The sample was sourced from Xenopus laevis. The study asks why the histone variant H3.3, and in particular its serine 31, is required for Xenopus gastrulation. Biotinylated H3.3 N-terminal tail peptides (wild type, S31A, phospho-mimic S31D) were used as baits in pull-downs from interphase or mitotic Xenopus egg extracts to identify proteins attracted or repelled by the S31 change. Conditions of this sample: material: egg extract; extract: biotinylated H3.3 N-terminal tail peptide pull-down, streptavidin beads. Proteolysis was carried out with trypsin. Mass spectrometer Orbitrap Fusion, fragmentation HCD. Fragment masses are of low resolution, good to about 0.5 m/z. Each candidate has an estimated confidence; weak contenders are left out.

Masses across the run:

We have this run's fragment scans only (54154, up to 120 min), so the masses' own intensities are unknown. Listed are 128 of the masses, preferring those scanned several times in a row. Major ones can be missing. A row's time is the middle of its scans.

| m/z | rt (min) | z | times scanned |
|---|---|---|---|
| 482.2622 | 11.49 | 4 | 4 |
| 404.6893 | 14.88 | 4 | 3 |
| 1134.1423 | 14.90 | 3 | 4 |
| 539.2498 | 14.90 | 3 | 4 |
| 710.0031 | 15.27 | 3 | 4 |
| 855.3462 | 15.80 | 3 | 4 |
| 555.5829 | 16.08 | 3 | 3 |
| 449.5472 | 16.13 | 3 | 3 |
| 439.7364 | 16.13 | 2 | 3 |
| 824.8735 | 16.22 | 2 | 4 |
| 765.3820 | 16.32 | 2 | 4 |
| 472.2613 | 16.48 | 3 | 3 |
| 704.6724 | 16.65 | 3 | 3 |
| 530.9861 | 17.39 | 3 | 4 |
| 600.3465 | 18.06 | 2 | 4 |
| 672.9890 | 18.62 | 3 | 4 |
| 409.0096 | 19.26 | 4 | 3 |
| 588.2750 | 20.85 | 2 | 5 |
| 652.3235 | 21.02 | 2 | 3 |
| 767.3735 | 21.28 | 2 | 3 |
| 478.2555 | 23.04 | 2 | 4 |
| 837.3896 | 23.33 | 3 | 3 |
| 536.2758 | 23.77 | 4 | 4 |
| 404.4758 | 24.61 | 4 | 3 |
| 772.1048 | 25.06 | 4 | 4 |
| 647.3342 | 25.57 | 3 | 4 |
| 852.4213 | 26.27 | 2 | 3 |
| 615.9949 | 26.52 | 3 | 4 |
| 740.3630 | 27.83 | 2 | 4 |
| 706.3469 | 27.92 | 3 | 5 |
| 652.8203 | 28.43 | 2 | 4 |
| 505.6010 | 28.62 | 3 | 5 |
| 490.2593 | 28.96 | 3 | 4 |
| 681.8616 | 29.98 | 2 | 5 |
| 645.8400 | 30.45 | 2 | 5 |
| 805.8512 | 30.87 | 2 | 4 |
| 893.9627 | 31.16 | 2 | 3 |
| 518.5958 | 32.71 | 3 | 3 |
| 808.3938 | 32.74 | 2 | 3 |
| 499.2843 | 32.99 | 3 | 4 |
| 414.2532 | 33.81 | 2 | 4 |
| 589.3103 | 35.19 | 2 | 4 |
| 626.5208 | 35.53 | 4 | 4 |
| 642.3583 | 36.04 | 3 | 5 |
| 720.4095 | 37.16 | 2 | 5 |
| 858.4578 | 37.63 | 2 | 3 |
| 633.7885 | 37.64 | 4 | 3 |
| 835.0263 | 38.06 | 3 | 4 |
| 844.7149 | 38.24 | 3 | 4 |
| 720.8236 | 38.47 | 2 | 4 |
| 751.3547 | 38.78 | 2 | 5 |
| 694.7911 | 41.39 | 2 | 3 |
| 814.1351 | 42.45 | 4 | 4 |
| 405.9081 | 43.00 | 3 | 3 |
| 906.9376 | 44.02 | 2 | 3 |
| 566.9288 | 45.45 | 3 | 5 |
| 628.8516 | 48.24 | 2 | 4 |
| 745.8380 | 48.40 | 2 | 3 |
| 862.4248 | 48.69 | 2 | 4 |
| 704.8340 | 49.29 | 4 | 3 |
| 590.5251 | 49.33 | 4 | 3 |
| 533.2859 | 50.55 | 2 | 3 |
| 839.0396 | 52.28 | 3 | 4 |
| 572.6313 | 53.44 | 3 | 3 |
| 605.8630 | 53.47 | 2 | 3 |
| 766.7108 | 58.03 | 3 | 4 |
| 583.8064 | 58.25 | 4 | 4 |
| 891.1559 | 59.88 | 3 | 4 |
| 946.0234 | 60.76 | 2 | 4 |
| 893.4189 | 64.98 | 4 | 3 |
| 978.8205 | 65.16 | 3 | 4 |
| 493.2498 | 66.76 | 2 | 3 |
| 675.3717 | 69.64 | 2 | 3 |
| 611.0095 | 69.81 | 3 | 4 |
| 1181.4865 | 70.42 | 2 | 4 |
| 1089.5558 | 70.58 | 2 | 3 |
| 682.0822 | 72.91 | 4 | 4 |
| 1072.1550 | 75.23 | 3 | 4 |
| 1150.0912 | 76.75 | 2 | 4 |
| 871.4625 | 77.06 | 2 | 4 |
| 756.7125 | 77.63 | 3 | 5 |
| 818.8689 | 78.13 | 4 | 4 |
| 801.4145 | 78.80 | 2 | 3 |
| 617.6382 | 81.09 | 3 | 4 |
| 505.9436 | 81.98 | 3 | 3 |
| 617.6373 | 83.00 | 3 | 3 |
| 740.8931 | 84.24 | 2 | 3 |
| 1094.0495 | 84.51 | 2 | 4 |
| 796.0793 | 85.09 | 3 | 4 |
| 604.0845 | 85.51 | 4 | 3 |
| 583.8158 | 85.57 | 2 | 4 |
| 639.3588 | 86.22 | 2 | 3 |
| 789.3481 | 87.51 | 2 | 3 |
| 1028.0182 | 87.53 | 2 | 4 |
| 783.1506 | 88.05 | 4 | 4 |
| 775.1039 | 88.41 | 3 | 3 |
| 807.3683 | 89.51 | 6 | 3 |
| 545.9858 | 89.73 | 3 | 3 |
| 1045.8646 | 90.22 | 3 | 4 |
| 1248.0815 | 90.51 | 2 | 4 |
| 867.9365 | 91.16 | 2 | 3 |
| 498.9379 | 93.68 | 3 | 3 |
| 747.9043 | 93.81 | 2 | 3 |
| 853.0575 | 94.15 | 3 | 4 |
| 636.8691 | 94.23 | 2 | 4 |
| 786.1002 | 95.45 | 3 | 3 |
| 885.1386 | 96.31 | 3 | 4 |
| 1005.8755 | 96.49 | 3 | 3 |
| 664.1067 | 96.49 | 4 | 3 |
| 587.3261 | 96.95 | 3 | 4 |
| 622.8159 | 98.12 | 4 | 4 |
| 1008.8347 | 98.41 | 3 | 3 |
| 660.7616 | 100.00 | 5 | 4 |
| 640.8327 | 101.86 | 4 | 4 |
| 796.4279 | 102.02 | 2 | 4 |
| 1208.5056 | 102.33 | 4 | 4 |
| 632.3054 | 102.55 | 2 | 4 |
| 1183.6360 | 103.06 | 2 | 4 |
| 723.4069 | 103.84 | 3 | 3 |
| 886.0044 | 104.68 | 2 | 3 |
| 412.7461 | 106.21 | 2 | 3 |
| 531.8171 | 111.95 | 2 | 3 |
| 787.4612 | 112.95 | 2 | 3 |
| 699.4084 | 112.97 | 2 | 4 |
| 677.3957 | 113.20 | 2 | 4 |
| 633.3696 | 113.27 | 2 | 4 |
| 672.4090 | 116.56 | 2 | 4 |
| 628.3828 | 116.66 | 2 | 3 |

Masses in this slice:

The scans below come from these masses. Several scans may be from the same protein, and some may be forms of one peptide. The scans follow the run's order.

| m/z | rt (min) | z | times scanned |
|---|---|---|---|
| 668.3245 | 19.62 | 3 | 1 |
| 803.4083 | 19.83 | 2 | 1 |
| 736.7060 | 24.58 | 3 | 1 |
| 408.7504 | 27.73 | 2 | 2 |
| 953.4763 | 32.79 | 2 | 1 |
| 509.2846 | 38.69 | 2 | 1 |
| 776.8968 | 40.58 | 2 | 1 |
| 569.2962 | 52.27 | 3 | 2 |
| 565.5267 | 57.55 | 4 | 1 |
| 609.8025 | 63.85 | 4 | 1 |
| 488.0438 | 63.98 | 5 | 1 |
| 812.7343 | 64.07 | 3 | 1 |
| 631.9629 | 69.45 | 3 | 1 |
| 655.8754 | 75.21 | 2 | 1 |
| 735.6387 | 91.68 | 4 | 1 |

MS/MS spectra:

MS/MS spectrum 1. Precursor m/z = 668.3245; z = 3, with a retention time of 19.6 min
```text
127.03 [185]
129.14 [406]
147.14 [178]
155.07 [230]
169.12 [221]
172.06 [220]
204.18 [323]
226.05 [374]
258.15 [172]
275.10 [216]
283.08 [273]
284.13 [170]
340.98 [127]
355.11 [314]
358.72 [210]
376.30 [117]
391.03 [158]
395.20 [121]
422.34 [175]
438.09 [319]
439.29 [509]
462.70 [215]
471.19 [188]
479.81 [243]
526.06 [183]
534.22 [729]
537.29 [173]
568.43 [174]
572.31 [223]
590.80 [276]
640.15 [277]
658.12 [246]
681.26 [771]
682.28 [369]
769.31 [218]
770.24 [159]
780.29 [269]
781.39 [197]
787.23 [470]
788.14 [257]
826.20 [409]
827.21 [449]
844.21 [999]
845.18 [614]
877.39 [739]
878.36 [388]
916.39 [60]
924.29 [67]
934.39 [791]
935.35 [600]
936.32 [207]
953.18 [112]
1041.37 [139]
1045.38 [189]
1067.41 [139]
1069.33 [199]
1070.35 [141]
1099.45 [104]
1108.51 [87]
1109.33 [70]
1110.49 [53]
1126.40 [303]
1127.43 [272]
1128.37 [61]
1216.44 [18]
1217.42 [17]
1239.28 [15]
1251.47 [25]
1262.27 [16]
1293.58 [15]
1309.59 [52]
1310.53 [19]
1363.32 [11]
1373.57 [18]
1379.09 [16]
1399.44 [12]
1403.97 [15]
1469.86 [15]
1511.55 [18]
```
Candidate: ESNRGNEGPQGPVGSVYQK
Match confidence: 0.99
From: Drebrin-like protein (XELAEV_18020252mg, A0A974HQB4)
Fragment ions: y1 = 147.14 | y2 = 275.10 | y3 = 438.09 | y8^2 = 439.29 | b9^2 = 471.19 | b5-H2O or b10-H2O^2 = 526.06 | y4 = 537.29 | b6-H2O = 640.15 | b6 = 658.12 | y6 = 681.26 | y6 13C = 682.28 | b7-H2O = 769.31 | y7 = 780.29 | b7 = 787.23 | b7 13C = 788.14 | b8-H2O = 826.20 | b8-NH3 = 827.21 | b8 = 844.21 | b8 13C = 845.18 | y8 = 877.39 | y8 13C = 878.36 | y9-H2O = 916.39 | b9-NH3 = 924.29 | y9 = 934.39 | y9 13C = 935.35 | b10 = 1069.33 | b10 13C = 1070.35 | b11 = 1126.40 | b11 13C = 1127.43 | y12 = 1216.44 | y12 13C = 1217.42

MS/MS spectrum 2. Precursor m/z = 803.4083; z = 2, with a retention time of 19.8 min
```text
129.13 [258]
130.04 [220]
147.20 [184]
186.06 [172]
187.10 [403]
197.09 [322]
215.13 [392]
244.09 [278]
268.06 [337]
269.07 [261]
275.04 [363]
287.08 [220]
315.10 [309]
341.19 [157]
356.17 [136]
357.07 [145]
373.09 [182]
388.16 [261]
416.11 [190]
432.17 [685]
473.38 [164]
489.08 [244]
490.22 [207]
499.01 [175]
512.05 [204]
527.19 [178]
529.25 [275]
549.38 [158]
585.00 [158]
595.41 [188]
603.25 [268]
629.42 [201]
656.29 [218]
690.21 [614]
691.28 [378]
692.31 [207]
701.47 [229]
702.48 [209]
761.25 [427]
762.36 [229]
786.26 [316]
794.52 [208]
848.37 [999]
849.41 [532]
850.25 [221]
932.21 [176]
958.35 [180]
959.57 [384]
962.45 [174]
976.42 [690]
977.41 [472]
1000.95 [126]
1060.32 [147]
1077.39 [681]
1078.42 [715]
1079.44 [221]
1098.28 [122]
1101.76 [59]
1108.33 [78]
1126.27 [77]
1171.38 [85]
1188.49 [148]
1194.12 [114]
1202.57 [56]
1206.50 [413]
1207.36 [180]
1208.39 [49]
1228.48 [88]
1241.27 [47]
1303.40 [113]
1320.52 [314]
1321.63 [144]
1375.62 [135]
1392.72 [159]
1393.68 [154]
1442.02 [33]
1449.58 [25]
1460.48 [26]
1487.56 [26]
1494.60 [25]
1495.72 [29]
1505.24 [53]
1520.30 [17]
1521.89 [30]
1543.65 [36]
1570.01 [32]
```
Candidate: LTANETQSASNTLQK
Match confidence: 0.99
From: non-specific serine/threonine protein kinase (map4k4.L, A0A1L8HGQ6)
Fragment ions: a2 = 187.10 | b2-H2O = 197.09 | b2 = 215.13 | b3-H2O = 268.06 | y2 = 275.04 | y3 = 388.16 | y4 or y9^2 = 489.08 | b5-NH3 = 512.05 | b5 = 529.25 | y5 = 603.25 | y6 = 690.21 | y7 = 761.25 | y7 13C = 762.36 | p-H2O^2 = 794.52 | y8 = 848.37 | y8 13C = 849.41 | y9 = 976.42 | y9 13C = 977.41 | y10 = 1077.39 | y11-H2O = 1188.49 | y11 = 1206.50 | y11 13C = 1207.36 | y12 = 1320.52 | y12 13C = 1321.63

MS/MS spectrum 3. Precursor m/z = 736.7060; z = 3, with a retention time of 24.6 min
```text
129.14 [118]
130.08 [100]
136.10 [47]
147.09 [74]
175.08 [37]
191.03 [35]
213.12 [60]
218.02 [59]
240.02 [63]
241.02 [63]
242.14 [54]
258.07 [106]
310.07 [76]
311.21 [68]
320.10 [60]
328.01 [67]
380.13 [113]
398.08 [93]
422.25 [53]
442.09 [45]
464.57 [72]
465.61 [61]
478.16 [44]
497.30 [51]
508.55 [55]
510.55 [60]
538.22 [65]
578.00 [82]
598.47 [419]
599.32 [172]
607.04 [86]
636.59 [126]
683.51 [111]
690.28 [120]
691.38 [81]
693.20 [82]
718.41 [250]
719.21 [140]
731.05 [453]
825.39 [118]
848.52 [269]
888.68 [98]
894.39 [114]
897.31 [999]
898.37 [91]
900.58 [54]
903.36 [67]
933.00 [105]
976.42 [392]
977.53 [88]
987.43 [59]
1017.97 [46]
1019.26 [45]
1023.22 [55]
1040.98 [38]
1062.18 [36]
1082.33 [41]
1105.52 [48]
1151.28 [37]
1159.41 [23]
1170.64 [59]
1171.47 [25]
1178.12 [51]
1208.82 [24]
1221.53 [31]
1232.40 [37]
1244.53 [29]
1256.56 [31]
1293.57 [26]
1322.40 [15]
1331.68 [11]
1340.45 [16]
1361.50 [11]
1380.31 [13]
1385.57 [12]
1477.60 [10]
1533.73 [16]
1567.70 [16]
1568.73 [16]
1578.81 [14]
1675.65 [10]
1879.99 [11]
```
Candidate: QESAPPVSRPPPAGPSQSGYAK
Match confidence: 0.99
From: Proline rich coiled-coil 2A L homeolog isoform X1 (prrc2a.L, A0A8J1LGP5)
Fragment ions: y1-H2O = 129.14 | immonium Y = 136.10 | y1 = 147.09 | y3^2 = 191.03 | y2 = 218.02 | b2-H2O = 240.02 | b2-NH3 = 241.02 | b2 = 258.07 | b4-H2O = 398.08 | y18^3 = 598.47 | p-H2O^3 = 731.05 | y17^2 = 848.52 | y9 = 894.39 | y18^2 = 897.31 | y20^2 = 976.42 | y12 = 1159.41 | y13 = 1256.56

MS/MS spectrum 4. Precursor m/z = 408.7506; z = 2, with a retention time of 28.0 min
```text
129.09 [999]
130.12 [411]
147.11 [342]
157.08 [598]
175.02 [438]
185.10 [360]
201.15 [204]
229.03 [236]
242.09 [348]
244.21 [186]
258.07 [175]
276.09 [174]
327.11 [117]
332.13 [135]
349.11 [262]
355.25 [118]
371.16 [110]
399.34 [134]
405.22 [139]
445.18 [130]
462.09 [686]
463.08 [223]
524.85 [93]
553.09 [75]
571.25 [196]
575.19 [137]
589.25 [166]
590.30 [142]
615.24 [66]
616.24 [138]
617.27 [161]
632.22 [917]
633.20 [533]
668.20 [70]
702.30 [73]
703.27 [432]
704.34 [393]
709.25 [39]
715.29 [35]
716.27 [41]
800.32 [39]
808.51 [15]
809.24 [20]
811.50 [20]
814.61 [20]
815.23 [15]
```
Candidate: LAGIISSR
Match confidence: 0.99
From: Inosine-5'-monophosphate dehydrogenase (impdh2.S, A0A8J1MZF9)
Fragment ions: a2 = 157.08 | y1 = 175.02 | b2 = 185.10 | b3 = 242.09 | a4 = 327.11 | y3-NH3 = 332.13 | y3 = 349.11 | b4 = 355.25 | y4-NH3 = 445.18 | y4 = 462.09 | y4 13C = 463.08 | y5 = 575.19 | y6-NH3 = 615.24 | y6 = 632.22 | y7 = 703.27

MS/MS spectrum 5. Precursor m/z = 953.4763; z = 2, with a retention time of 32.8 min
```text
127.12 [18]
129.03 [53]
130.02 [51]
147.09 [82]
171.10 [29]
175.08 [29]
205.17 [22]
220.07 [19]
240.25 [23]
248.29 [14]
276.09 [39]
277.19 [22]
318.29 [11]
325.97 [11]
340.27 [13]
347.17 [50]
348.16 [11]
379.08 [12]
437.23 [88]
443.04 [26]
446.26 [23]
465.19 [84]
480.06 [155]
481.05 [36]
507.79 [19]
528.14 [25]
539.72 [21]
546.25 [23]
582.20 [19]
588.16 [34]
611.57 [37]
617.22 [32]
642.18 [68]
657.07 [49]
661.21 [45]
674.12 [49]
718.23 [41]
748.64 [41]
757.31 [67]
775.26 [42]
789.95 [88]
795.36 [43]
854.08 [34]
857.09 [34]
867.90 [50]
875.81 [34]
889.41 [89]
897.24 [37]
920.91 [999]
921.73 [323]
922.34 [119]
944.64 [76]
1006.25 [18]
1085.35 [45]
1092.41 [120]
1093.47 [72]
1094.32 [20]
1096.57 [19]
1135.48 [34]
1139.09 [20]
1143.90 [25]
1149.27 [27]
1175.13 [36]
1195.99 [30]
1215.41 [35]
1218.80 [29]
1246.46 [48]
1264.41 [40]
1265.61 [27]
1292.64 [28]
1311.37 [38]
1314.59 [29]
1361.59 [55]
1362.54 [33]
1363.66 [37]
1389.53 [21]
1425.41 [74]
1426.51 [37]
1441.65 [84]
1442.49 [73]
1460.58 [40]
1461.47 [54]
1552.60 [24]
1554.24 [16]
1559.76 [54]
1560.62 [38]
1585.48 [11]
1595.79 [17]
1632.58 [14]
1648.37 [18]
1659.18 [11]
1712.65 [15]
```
Candidate: VIDHPVEESEEPVVAEK
Match confidence: 0.99
From: Serine/threonine-protein kinase VRK1 (vrk1.L, A0A1L8F9N0)
Fragment ions: y1-H2O = 129.03 | y1 = 147.09 | y2 = 276.09 | y3 = 347.17 | a4 = 437.23 | y4 = 446.26 | b4 = 465.19 | b6 = 661.21 | y14^2 = 789.95 | b10 = 1135.48 | b11-H2O = 1246.46 | b11 = 1264.41 | b12 = 1361.59 | b12 13C = 1362.54 | y13 = 1441.65 | y13 13C = 1442.49 | b13 = 1460.58 | b14 = 1559.76 | b14 13C = 1560.62

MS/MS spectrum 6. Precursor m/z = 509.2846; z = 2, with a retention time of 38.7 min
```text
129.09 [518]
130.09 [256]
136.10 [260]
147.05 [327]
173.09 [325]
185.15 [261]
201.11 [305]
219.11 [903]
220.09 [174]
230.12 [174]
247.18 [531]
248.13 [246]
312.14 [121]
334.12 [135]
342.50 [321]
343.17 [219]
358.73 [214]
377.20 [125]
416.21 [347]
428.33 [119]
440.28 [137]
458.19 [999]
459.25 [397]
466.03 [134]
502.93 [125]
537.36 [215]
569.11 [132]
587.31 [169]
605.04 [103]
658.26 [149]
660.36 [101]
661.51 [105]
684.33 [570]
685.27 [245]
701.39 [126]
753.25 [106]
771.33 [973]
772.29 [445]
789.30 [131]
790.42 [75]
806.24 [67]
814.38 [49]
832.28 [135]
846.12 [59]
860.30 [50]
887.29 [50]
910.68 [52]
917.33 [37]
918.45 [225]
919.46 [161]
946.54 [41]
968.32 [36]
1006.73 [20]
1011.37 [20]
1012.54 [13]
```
Candidate: VFSPEPLTK
Match confidence: 0.99
From: Prenylcysteine oxidase 1 (pcyox1.L, A0A1L8H1E6)
Fragment ions: y1-H2O = 129.09 | y1 = 147.05 | a2 = 219.11 | y2-H2O or y4^2 = 230.12 | b2 = 247.18 | y2 = 248.13 | b3 = 334.12 | y6^2 = 342.50 | y7-H2O^2 = 377.20 | y4-H2O = 440.28 | y4 = 458.19 | y4 13C = 459.25 | y5 = 587.31 | y6 = 684.33 | y6 13C = 685.27 | y7 = 771.33 | y7 13C = 772.29 | y8 = 918.45 | y8 13C = 919.46

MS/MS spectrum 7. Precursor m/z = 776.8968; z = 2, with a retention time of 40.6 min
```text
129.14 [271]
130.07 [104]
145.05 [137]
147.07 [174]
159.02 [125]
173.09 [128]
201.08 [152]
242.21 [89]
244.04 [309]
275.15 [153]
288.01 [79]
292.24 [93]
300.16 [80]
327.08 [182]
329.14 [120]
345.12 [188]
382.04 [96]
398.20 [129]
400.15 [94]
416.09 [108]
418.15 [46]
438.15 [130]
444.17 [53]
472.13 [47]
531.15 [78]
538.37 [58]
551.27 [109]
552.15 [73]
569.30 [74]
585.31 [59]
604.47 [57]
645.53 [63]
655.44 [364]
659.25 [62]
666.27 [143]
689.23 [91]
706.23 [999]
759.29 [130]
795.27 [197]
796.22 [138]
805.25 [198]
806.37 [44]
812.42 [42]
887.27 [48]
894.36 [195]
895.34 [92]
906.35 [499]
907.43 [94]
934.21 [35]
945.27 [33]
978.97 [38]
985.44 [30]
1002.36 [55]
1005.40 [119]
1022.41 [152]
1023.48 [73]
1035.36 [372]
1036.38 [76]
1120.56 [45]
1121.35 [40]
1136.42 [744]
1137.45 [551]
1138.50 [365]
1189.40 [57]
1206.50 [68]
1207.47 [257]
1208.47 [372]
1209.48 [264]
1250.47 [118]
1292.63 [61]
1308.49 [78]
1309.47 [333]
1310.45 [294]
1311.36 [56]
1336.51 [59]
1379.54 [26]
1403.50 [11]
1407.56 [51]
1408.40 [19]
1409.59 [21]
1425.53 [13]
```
Candidate: KETGTFTENTLSPK
Match confidence: 0.25
From: protein FAM83F (fam83f.S, A0A1L8GGY8), if the peptide is right
Fragment ions: y1 = 147.07 | y2 = 244.04 | b4-H2O = 398.20 | b4 = 416.09 | y4 = 444.17 | y10^2 = 569.30 | b12^2 = 655.44 | y6 = 659.25 | b8 = 894.36 | b8 13C = 895.34 | y10-NH3 = 1120.56 | y10 = 1137.45 | y10 13C = 1138.50 | b12-NH3 = 1292.63 | b12 = 1309.47 | b12 13C = 1310.45 | y13-NH3 = 1407.56 | y13-NH3 13C = 1408.40

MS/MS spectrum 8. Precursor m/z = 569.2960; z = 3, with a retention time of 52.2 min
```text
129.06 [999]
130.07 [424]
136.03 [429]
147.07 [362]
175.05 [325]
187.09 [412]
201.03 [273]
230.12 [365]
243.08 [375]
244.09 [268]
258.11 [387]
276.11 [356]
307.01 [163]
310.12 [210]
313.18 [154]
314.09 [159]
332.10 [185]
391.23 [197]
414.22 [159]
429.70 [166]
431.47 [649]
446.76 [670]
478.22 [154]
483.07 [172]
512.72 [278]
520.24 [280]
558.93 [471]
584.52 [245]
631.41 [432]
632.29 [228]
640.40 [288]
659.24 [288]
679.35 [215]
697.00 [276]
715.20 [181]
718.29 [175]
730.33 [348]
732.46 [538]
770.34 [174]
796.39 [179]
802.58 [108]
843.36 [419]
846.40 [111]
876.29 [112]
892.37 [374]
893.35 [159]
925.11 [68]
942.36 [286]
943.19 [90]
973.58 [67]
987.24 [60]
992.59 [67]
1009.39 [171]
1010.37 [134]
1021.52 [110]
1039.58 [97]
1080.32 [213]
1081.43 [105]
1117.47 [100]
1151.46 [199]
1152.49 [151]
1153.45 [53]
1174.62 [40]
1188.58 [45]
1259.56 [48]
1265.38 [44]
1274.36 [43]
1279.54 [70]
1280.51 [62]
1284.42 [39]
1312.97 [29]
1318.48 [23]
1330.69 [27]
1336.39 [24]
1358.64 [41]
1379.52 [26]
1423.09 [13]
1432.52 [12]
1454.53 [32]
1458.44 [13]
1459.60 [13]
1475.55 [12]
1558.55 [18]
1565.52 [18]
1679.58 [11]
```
Candidate: NGAALQAAYKDVLDEK
Match confidence: 0.99
From: Drebrin-like protein (XELAEV_18020252mg, A0A974HQB4)
Fragment ions: y1-H2O = 129.06 | immonium Y = 136.03 | y1 = 147.07 | b3 = 243.08 | y2-H2O = 258.11 | y2 = 276.11 | b4 = 314.09 | y3 = 391.23 | y11-H2O^2 = 631.41 | y11^2 = 640.40 | b8-H2O = 679.35 | y12^2 = 697.00 | y6 = 718.29 | y13^2 = 732.46 | y15^2 = 796.39 | y7 = 846.40 | y8-NH3 = 992.59 | y8 = 1009.39 | y8 13C = 1010.37 | y9 = 1080.32 | y9 13C = 1081.43 | y10 = 1151.46 | y10 13C = 1152.49 | y11 = 1279.54 | y11 13C = 1280.51

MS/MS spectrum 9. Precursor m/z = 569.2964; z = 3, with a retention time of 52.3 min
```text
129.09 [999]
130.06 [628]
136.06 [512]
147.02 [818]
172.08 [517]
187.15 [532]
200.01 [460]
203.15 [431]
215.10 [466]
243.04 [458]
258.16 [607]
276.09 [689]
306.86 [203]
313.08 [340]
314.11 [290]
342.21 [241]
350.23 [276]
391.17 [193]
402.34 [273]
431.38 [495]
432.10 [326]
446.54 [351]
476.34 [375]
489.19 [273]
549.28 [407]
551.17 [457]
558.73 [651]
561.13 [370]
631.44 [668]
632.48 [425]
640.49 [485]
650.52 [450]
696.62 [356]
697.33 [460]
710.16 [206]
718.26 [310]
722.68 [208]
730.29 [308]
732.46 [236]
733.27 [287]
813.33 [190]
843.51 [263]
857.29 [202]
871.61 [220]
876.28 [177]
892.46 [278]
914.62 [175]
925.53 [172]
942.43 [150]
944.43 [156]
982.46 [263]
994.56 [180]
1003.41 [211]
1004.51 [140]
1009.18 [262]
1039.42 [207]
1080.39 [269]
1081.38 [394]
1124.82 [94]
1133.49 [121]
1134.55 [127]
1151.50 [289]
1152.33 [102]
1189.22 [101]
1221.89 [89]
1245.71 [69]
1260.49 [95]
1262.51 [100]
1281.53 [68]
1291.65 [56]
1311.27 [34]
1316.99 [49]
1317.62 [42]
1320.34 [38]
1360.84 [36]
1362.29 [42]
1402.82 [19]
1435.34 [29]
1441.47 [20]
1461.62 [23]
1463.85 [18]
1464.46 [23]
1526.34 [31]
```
Same precursor as scan 8 and at about the same time. Recurring here: that scan's y2, y3, y6, y9, y10, y11^2, y12^2 and y13^2.
Candidate: NGAALQAAYKDVLDEK
Match confidence: 0.99
From: Drebrin-like protein (XELAEV_18020252mg, A0A974HQB4)
Fragment ions: y1-H2O = 129.09 | immonium Y = 136.06 | y1 = 147.02 | b2 = 172.08 | a3 = 215.10 | b3 = 243.04 | y2 = 276.09 | y3 = 391.17 | y11^2 = 640.49 | y12^2 = 696.62 | b8 = 697.33 | y6 = 718.26 | y13^2 = 732.46 | y9 = 1080.39 | y10-H2O = 1133.49 | y10-NH3 = 1134.55 | y10 = 1151.50 | y10 13C = 1152.33 | y13 = 1463.85

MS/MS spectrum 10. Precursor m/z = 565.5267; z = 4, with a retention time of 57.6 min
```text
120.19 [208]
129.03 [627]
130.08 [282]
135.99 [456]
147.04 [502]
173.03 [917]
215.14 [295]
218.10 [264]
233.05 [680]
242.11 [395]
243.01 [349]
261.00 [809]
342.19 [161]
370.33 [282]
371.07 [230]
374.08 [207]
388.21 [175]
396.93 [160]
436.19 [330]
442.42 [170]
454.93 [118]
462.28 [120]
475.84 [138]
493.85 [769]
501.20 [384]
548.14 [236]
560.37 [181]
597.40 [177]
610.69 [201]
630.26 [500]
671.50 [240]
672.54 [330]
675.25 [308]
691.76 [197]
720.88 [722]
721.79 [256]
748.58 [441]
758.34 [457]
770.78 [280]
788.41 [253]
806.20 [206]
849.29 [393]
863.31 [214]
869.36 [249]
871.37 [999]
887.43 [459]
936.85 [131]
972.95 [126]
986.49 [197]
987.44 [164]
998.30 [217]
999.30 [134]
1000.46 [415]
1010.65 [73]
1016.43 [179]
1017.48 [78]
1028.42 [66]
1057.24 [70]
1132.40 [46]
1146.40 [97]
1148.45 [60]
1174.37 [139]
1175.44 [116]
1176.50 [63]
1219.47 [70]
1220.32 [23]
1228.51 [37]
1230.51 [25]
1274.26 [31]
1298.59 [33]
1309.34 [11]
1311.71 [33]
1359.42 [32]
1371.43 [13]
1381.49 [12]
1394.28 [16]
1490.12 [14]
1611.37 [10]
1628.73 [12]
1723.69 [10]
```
Candidate: VFDRNDYYTVHGGDALFAAK
Match confidence: 0.90
Fragment ions: immonium F = 120.19 | y1-H2O = 129.03 | immonium Y = 135.99 | y1 = 147.04 | y2 = 218.10 | b6^2 = 374.08 | y8^2 = 396.93 | y4 = 436.19 | y10^2 = 493.85 | b4-NH3 = 501.20 | y13^2 = 675.25 | y19^3 = 720.88 | y9 = 849.29 | y16^2 = 871.37 | y10 = 986.49 | b19^2 = 1057.24 | a9 = 1146.40 | b9 = 1174.37 | b9 13C = 1175.44

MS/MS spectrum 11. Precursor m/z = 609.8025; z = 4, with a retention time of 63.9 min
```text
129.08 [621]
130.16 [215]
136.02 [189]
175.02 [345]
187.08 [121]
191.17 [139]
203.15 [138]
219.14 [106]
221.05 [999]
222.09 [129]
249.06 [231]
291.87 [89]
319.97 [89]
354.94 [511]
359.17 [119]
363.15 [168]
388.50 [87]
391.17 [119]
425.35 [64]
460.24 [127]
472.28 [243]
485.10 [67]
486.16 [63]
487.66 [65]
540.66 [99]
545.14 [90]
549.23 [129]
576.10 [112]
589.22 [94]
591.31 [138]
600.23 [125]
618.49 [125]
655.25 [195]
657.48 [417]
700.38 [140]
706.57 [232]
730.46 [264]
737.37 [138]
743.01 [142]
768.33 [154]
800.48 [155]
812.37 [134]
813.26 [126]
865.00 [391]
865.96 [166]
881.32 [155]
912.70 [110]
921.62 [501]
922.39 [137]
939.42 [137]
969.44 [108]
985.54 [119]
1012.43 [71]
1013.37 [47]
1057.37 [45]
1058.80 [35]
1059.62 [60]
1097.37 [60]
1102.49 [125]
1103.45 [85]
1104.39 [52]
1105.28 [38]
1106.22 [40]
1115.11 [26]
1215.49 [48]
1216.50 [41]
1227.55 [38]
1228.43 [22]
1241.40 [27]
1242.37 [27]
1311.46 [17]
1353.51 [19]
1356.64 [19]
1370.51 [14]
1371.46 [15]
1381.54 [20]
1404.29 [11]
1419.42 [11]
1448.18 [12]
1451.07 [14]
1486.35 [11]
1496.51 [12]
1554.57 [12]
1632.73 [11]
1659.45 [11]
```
Candidate: TFAFKIEDEEEKCEHQLALR
Match confidence: 0.99
From: Nucleoplasmin (XELAEV_18020197mg, A0A974D7D2)
Fragment ions: y1 = 175.02 | a2 = 221.05 | b2 = 249.06 | b3 = 319.97 | b6^2 = 354.94 | y3 = 359.17 | y4 = 472.28 | y8^2 = 485.10 | y9^2 = 549.23 | y5 = 600.23 | y16^3 = 657.48 | y17^3 = 706.57 | y6 = 737.37 | y12^2 = 743.01 | y13^2 = 800.48 | y14^2 = 865.00 | y15^2 = 921.62 | y8 = 969.44 | y16^2 = 985.54 | y17^2 = 1058.80 | y9 = 1097.37

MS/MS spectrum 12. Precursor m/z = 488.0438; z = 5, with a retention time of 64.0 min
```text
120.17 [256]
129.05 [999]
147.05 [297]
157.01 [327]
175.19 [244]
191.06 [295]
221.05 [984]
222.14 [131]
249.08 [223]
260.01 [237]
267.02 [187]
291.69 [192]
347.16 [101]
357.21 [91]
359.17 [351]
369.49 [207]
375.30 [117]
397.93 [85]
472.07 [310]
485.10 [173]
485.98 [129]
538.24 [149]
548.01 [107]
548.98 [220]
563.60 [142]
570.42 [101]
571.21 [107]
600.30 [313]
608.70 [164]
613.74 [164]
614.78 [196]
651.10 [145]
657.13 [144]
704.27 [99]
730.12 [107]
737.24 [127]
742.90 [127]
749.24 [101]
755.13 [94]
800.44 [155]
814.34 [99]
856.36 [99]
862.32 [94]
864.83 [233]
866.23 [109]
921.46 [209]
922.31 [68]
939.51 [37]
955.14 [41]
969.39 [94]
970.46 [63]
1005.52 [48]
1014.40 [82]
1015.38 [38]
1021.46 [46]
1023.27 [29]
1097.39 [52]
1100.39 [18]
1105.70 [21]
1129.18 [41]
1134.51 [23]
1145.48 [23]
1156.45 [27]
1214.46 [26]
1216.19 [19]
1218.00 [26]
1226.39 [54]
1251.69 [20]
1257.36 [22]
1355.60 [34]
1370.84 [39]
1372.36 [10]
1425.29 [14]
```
Same neutral mass as scan 11, in a different charge state and at about the same time. Recurring here: scan 11's y5, y6, y8, y9, y12^2, y13^2, y14^2 and y15^2.
Candidate: TFAFKIEDEEEKCEHQLALR
Match confidence: 0.99
From: Nucleoplasmin (XELAEV_18020197mg, A0A974D7D2)
Fragment ions: y1-H2O = 157.01 | y1 = 175.19 | a2 = 221.05 | b2 = 249.08 | y3 = 359.17 | y4 = 472.07 | y5 = 600.30 | y10^2 = 613.74 | y15^3 = 614.78 | y18^3 = 730.12 | y6 = 737.24 | y12^2 = 742.90 | y13^2 = 800.44 | y14-NH3^2 or y14-H2O^2 = 856.36 | y14^2 = 864.83 | y15^2 = 921.46 | y8 = 969.39 | y8 13C = 970.46 | y9 = 1097.39 | y11 = 1355.60

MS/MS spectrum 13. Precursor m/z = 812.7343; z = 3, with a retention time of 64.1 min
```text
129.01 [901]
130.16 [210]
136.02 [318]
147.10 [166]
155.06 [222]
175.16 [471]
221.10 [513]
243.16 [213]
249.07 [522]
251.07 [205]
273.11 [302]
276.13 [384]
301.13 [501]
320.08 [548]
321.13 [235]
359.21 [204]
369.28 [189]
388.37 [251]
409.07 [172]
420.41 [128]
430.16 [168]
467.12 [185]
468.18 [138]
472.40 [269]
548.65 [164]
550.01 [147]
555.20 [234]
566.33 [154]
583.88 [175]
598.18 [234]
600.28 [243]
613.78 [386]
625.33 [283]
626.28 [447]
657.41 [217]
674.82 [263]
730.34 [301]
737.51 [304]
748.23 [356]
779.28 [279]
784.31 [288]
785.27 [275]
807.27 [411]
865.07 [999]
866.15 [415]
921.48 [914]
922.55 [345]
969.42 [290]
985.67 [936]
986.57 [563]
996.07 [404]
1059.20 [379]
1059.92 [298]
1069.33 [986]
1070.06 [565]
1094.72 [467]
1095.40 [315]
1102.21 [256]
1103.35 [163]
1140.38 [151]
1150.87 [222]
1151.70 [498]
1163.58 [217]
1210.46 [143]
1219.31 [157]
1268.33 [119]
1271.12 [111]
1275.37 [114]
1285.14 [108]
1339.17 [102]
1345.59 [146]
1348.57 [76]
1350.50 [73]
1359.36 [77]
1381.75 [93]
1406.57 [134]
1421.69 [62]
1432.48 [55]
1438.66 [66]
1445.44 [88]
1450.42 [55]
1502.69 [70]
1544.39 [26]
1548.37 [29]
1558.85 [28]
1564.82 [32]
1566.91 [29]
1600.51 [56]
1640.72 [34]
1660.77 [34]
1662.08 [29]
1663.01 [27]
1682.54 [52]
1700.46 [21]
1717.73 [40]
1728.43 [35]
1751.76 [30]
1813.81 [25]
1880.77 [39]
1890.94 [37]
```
Same neutral mass as scan 11, at another charge and at about the same time. The peaks in common include scan 11's y5, y6, y8, y14^2, y15^2, y16^2, y16^3 and y17^2.
Candidate: TFAFKIEDEEEKCEHQLALR
Match confidence: 0.98
From: Nucleoplasmin (XELAEV_18020197mg, A0A974D7D2)
Fragment ions: y1 = 175.16 | a2 = 221.10 | b2 = 249.07 | b3 = 320.08 | y3 = 359.21 | y6^2 = 369.28 | b4 = 467.12 | y4 = 472.40 | y5 = 600.28 | y10^2 = 613.78 | y16^3 = 657.41 | y18^3 = 730.34 | y6 = 737.51 | y19^3 = 779.28 | y14^2 = 865.07 | y15^2 = 921.48 | y8 = 969.42 | y16^2 = 985.67 | y17^2 = 1059.20 | y18^2 = 1094.72 | b10 = 1210.46

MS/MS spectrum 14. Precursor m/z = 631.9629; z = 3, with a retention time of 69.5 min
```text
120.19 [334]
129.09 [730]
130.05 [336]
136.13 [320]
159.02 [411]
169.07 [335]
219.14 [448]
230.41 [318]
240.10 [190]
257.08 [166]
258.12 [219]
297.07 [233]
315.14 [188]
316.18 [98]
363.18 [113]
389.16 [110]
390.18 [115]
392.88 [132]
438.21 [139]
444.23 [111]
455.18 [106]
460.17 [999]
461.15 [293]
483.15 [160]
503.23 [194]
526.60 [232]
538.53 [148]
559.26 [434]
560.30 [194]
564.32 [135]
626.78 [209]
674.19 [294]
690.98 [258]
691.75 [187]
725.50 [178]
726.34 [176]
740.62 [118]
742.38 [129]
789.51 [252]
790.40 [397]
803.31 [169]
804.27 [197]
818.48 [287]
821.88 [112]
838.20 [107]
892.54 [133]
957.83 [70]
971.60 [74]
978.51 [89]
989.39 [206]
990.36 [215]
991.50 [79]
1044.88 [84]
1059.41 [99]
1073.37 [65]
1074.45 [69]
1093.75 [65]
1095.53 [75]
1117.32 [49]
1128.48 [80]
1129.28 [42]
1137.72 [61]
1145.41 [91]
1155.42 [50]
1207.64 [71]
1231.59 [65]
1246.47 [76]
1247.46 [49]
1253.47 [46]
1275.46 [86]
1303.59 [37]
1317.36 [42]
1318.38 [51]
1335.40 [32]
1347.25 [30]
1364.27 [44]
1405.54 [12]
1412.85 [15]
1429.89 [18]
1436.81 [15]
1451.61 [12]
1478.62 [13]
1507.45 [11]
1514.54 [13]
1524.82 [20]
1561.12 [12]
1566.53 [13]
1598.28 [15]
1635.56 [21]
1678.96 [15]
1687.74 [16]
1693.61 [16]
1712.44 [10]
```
Candidate: EGQWFEKWEDVPTSR
Match confidence: 0.99
From: RNA cytosine-C(5)-methyltransferase NSUN2 (nsun2, Q4V7N2)
Fragment ions: immonium F = 120.19 | immonium W = 159.02 | b2-H2O = 169.07 | y4^2 = 230.41 | b3-H2O = 297.07 | b3 = 315.14 | y3 = 363.18 | b6^2 = 389.16 | b7-H2O^2 = 444.23 | y4 = 460.17 | y4 13C = 461.15 | b4-H2O = 483.15 | y5 = 559.26 | y5 13C = 560.30 | y6 = 674.19 | y12^2 = 790.40 | y7 = 803.31 | y8 = 989.39 | b8-H2O = 1073.37 | b8-NH3 = 1074.45 | y9 = 1117.32 | y10 = 1246.47 | y10 13C = 1247.46 | b10-H2O = 1317.36 | b10-NH3 = 1318.38 | b10 = 1335.40

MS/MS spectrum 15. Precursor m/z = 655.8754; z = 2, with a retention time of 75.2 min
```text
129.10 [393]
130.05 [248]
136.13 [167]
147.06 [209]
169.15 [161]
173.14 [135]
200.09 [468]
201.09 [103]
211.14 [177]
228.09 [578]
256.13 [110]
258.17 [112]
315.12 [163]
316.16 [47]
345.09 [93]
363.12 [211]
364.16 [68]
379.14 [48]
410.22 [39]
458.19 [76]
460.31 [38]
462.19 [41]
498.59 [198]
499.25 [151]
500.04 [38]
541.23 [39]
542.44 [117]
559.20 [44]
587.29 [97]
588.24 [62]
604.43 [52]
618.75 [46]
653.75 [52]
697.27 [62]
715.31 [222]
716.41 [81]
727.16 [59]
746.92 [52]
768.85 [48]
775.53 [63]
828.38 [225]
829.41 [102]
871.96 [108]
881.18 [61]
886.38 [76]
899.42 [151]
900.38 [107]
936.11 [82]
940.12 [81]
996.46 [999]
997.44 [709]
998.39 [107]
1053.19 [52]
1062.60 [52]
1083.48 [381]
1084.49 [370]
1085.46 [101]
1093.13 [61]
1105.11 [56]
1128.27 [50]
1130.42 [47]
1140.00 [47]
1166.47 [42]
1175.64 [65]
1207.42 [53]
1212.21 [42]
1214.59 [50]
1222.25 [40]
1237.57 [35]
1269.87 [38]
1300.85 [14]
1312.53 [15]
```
Candidate: NLSPALQELGLR
Match confidence: 0.99
From: Nucleoporin NUP188 (nup188.S, A0A1L8F1N1)
Fragment ions: a2 = 200.09 | b2-NH3 = 211.14 | b2 = 228.09 | b3 = 315.12 | y3 = 345.09 | y4 = 458.19 | y9^2 = 498.59 | y10^2 = 542.44 | y5 = 587.29 | y6-H2O = 697.27 | y6 = 715.31 | y6 13C = 716.41 | y7 = 828.38 | y7 13C = 829.41 | y8 = 899.42 | y8 13C = 900.38 | y9 = 996.46 | y9 13C = 997.44 | y10 = 1083.48

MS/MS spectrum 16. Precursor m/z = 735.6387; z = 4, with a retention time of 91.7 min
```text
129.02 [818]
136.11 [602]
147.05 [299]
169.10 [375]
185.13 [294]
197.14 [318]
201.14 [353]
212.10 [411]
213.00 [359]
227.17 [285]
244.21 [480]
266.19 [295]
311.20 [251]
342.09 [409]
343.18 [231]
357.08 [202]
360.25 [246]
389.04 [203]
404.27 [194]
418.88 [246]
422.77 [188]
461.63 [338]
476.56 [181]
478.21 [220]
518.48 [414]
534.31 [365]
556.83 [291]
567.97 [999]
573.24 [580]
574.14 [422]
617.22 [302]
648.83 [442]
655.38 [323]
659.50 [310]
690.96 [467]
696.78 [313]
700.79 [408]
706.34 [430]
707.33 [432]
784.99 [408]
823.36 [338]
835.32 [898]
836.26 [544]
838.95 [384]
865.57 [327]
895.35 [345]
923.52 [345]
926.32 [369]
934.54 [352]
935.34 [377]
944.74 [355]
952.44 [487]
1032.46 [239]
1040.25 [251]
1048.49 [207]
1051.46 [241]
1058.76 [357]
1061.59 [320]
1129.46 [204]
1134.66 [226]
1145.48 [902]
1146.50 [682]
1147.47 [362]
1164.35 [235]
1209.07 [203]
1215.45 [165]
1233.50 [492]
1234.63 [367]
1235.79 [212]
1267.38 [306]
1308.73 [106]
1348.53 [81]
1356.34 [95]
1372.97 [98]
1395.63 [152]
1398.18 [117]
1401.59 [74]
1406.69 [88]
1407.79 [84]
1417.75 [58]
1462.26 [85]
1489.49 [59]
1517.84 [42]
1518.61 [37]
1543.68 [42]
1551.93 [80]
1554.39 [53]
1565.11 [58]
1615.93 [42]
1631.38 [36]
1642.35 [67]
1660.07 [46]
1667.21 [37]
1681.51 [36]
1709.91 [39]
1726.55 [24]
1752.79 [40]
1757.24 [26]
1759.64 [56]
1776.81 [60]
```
Candidate: HKLPPGEYIVVPSTFEPNVEGDFVIR
Match confidence: 0.99
From: Calpain-1 catalytic subunit (capn1.L, Q7ZXQ4)
Fragment ions: immonium Y = 136.11 | b2 = 266.19 | b8^2 = 461.63 | b9^2 = 518.48 | y4 = 534.31 | b10^2 = 567.97 | b5 = 573.24 | b11^2 = 617.22 | y6 = 706.34 | y7 = 835.32 | y7 13C = 836.26 | y8 = 934.54 | y9 = 1048.49 | b10 = 1134.66 | y10 = 1145.48 | y10 13C = 1146.50 | b11 = 1233.50 | b11 13C = 1234.63 | y25^2 = 1401.59 | b13 = 1417.75 | b16-H2O = 1776.81

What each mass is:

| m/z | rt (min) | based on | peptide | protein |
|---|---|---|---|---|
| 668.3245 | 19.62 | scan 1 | ESNRGNEGPQGPVGSVYQK | Drebrin-like protein (A0A974HQB4) |
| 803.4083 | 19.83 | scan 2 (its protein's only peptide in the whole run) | LTANETQSASNTLQK | map4k4.L (rests on one peptide) |
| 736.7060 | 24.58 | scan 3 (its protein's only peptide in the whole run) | QESAPPVSRPPPAGPSQSGYAK | prrc2a.L (rests on one peptide) |
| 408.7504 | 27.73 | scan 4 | LAGIISSR | impdh2.S |
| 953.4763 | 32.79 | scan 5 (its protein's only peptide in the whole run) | VIDHPVEESEEPVVAEK | vrk1.L (rests on one peptide) |
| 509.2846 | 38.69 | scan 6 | VFSPEPLTK | pcyox1.L |
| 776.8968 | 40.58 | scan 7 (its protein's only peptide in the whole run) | KETGTFTENTLSPK (only a guess) | fam83f.S, if the peptide is right (rests on one peptide) |
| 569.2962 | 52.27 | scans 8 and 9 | NGAALQAAYKDVLDEK | Drebrin-like protein (A0A974HQB4) |
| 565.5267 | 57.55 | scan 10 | VFDRNDYYTVHGGDALFAAK | - |
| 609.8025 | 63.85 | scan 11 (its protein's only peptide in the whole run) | TFAFKIEDEEEKCEHQLALR | Nucleoplasmin (A0A974D7D2) (rests on one peptide) |
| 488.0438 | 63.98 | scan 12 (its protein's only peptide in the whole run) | TFAFKIEDEEEKCEHQLALR | Nucleoplasmin (A0A974D7D2) (rests on one peptide) |
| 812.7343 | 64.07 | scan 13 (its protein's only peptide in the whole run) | TFAFKIEDEEEKCEHQLALR | Nucleoplasmin (A0A974D7D2) (rests on one peptide) |
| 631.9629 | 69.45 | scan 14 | EGQWFEKWEDVPTSR | nsun2 |
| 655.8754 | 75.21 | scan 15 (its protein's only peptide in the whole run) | NLSPALQELGLR | nup188.S (rests on one peptide) |
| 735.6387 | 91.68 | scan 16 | HKLPPGEYIVVPSTFEPNVEGDFVIR | capn1.L |

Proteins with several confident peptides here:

- Scans 1, 8 and 9: 2 peptides of Drebrin-like protein (XELAEV_18020252mg, A0A974HQB4). These scans cover residues 8-23 and 145-163 of its 437 residues.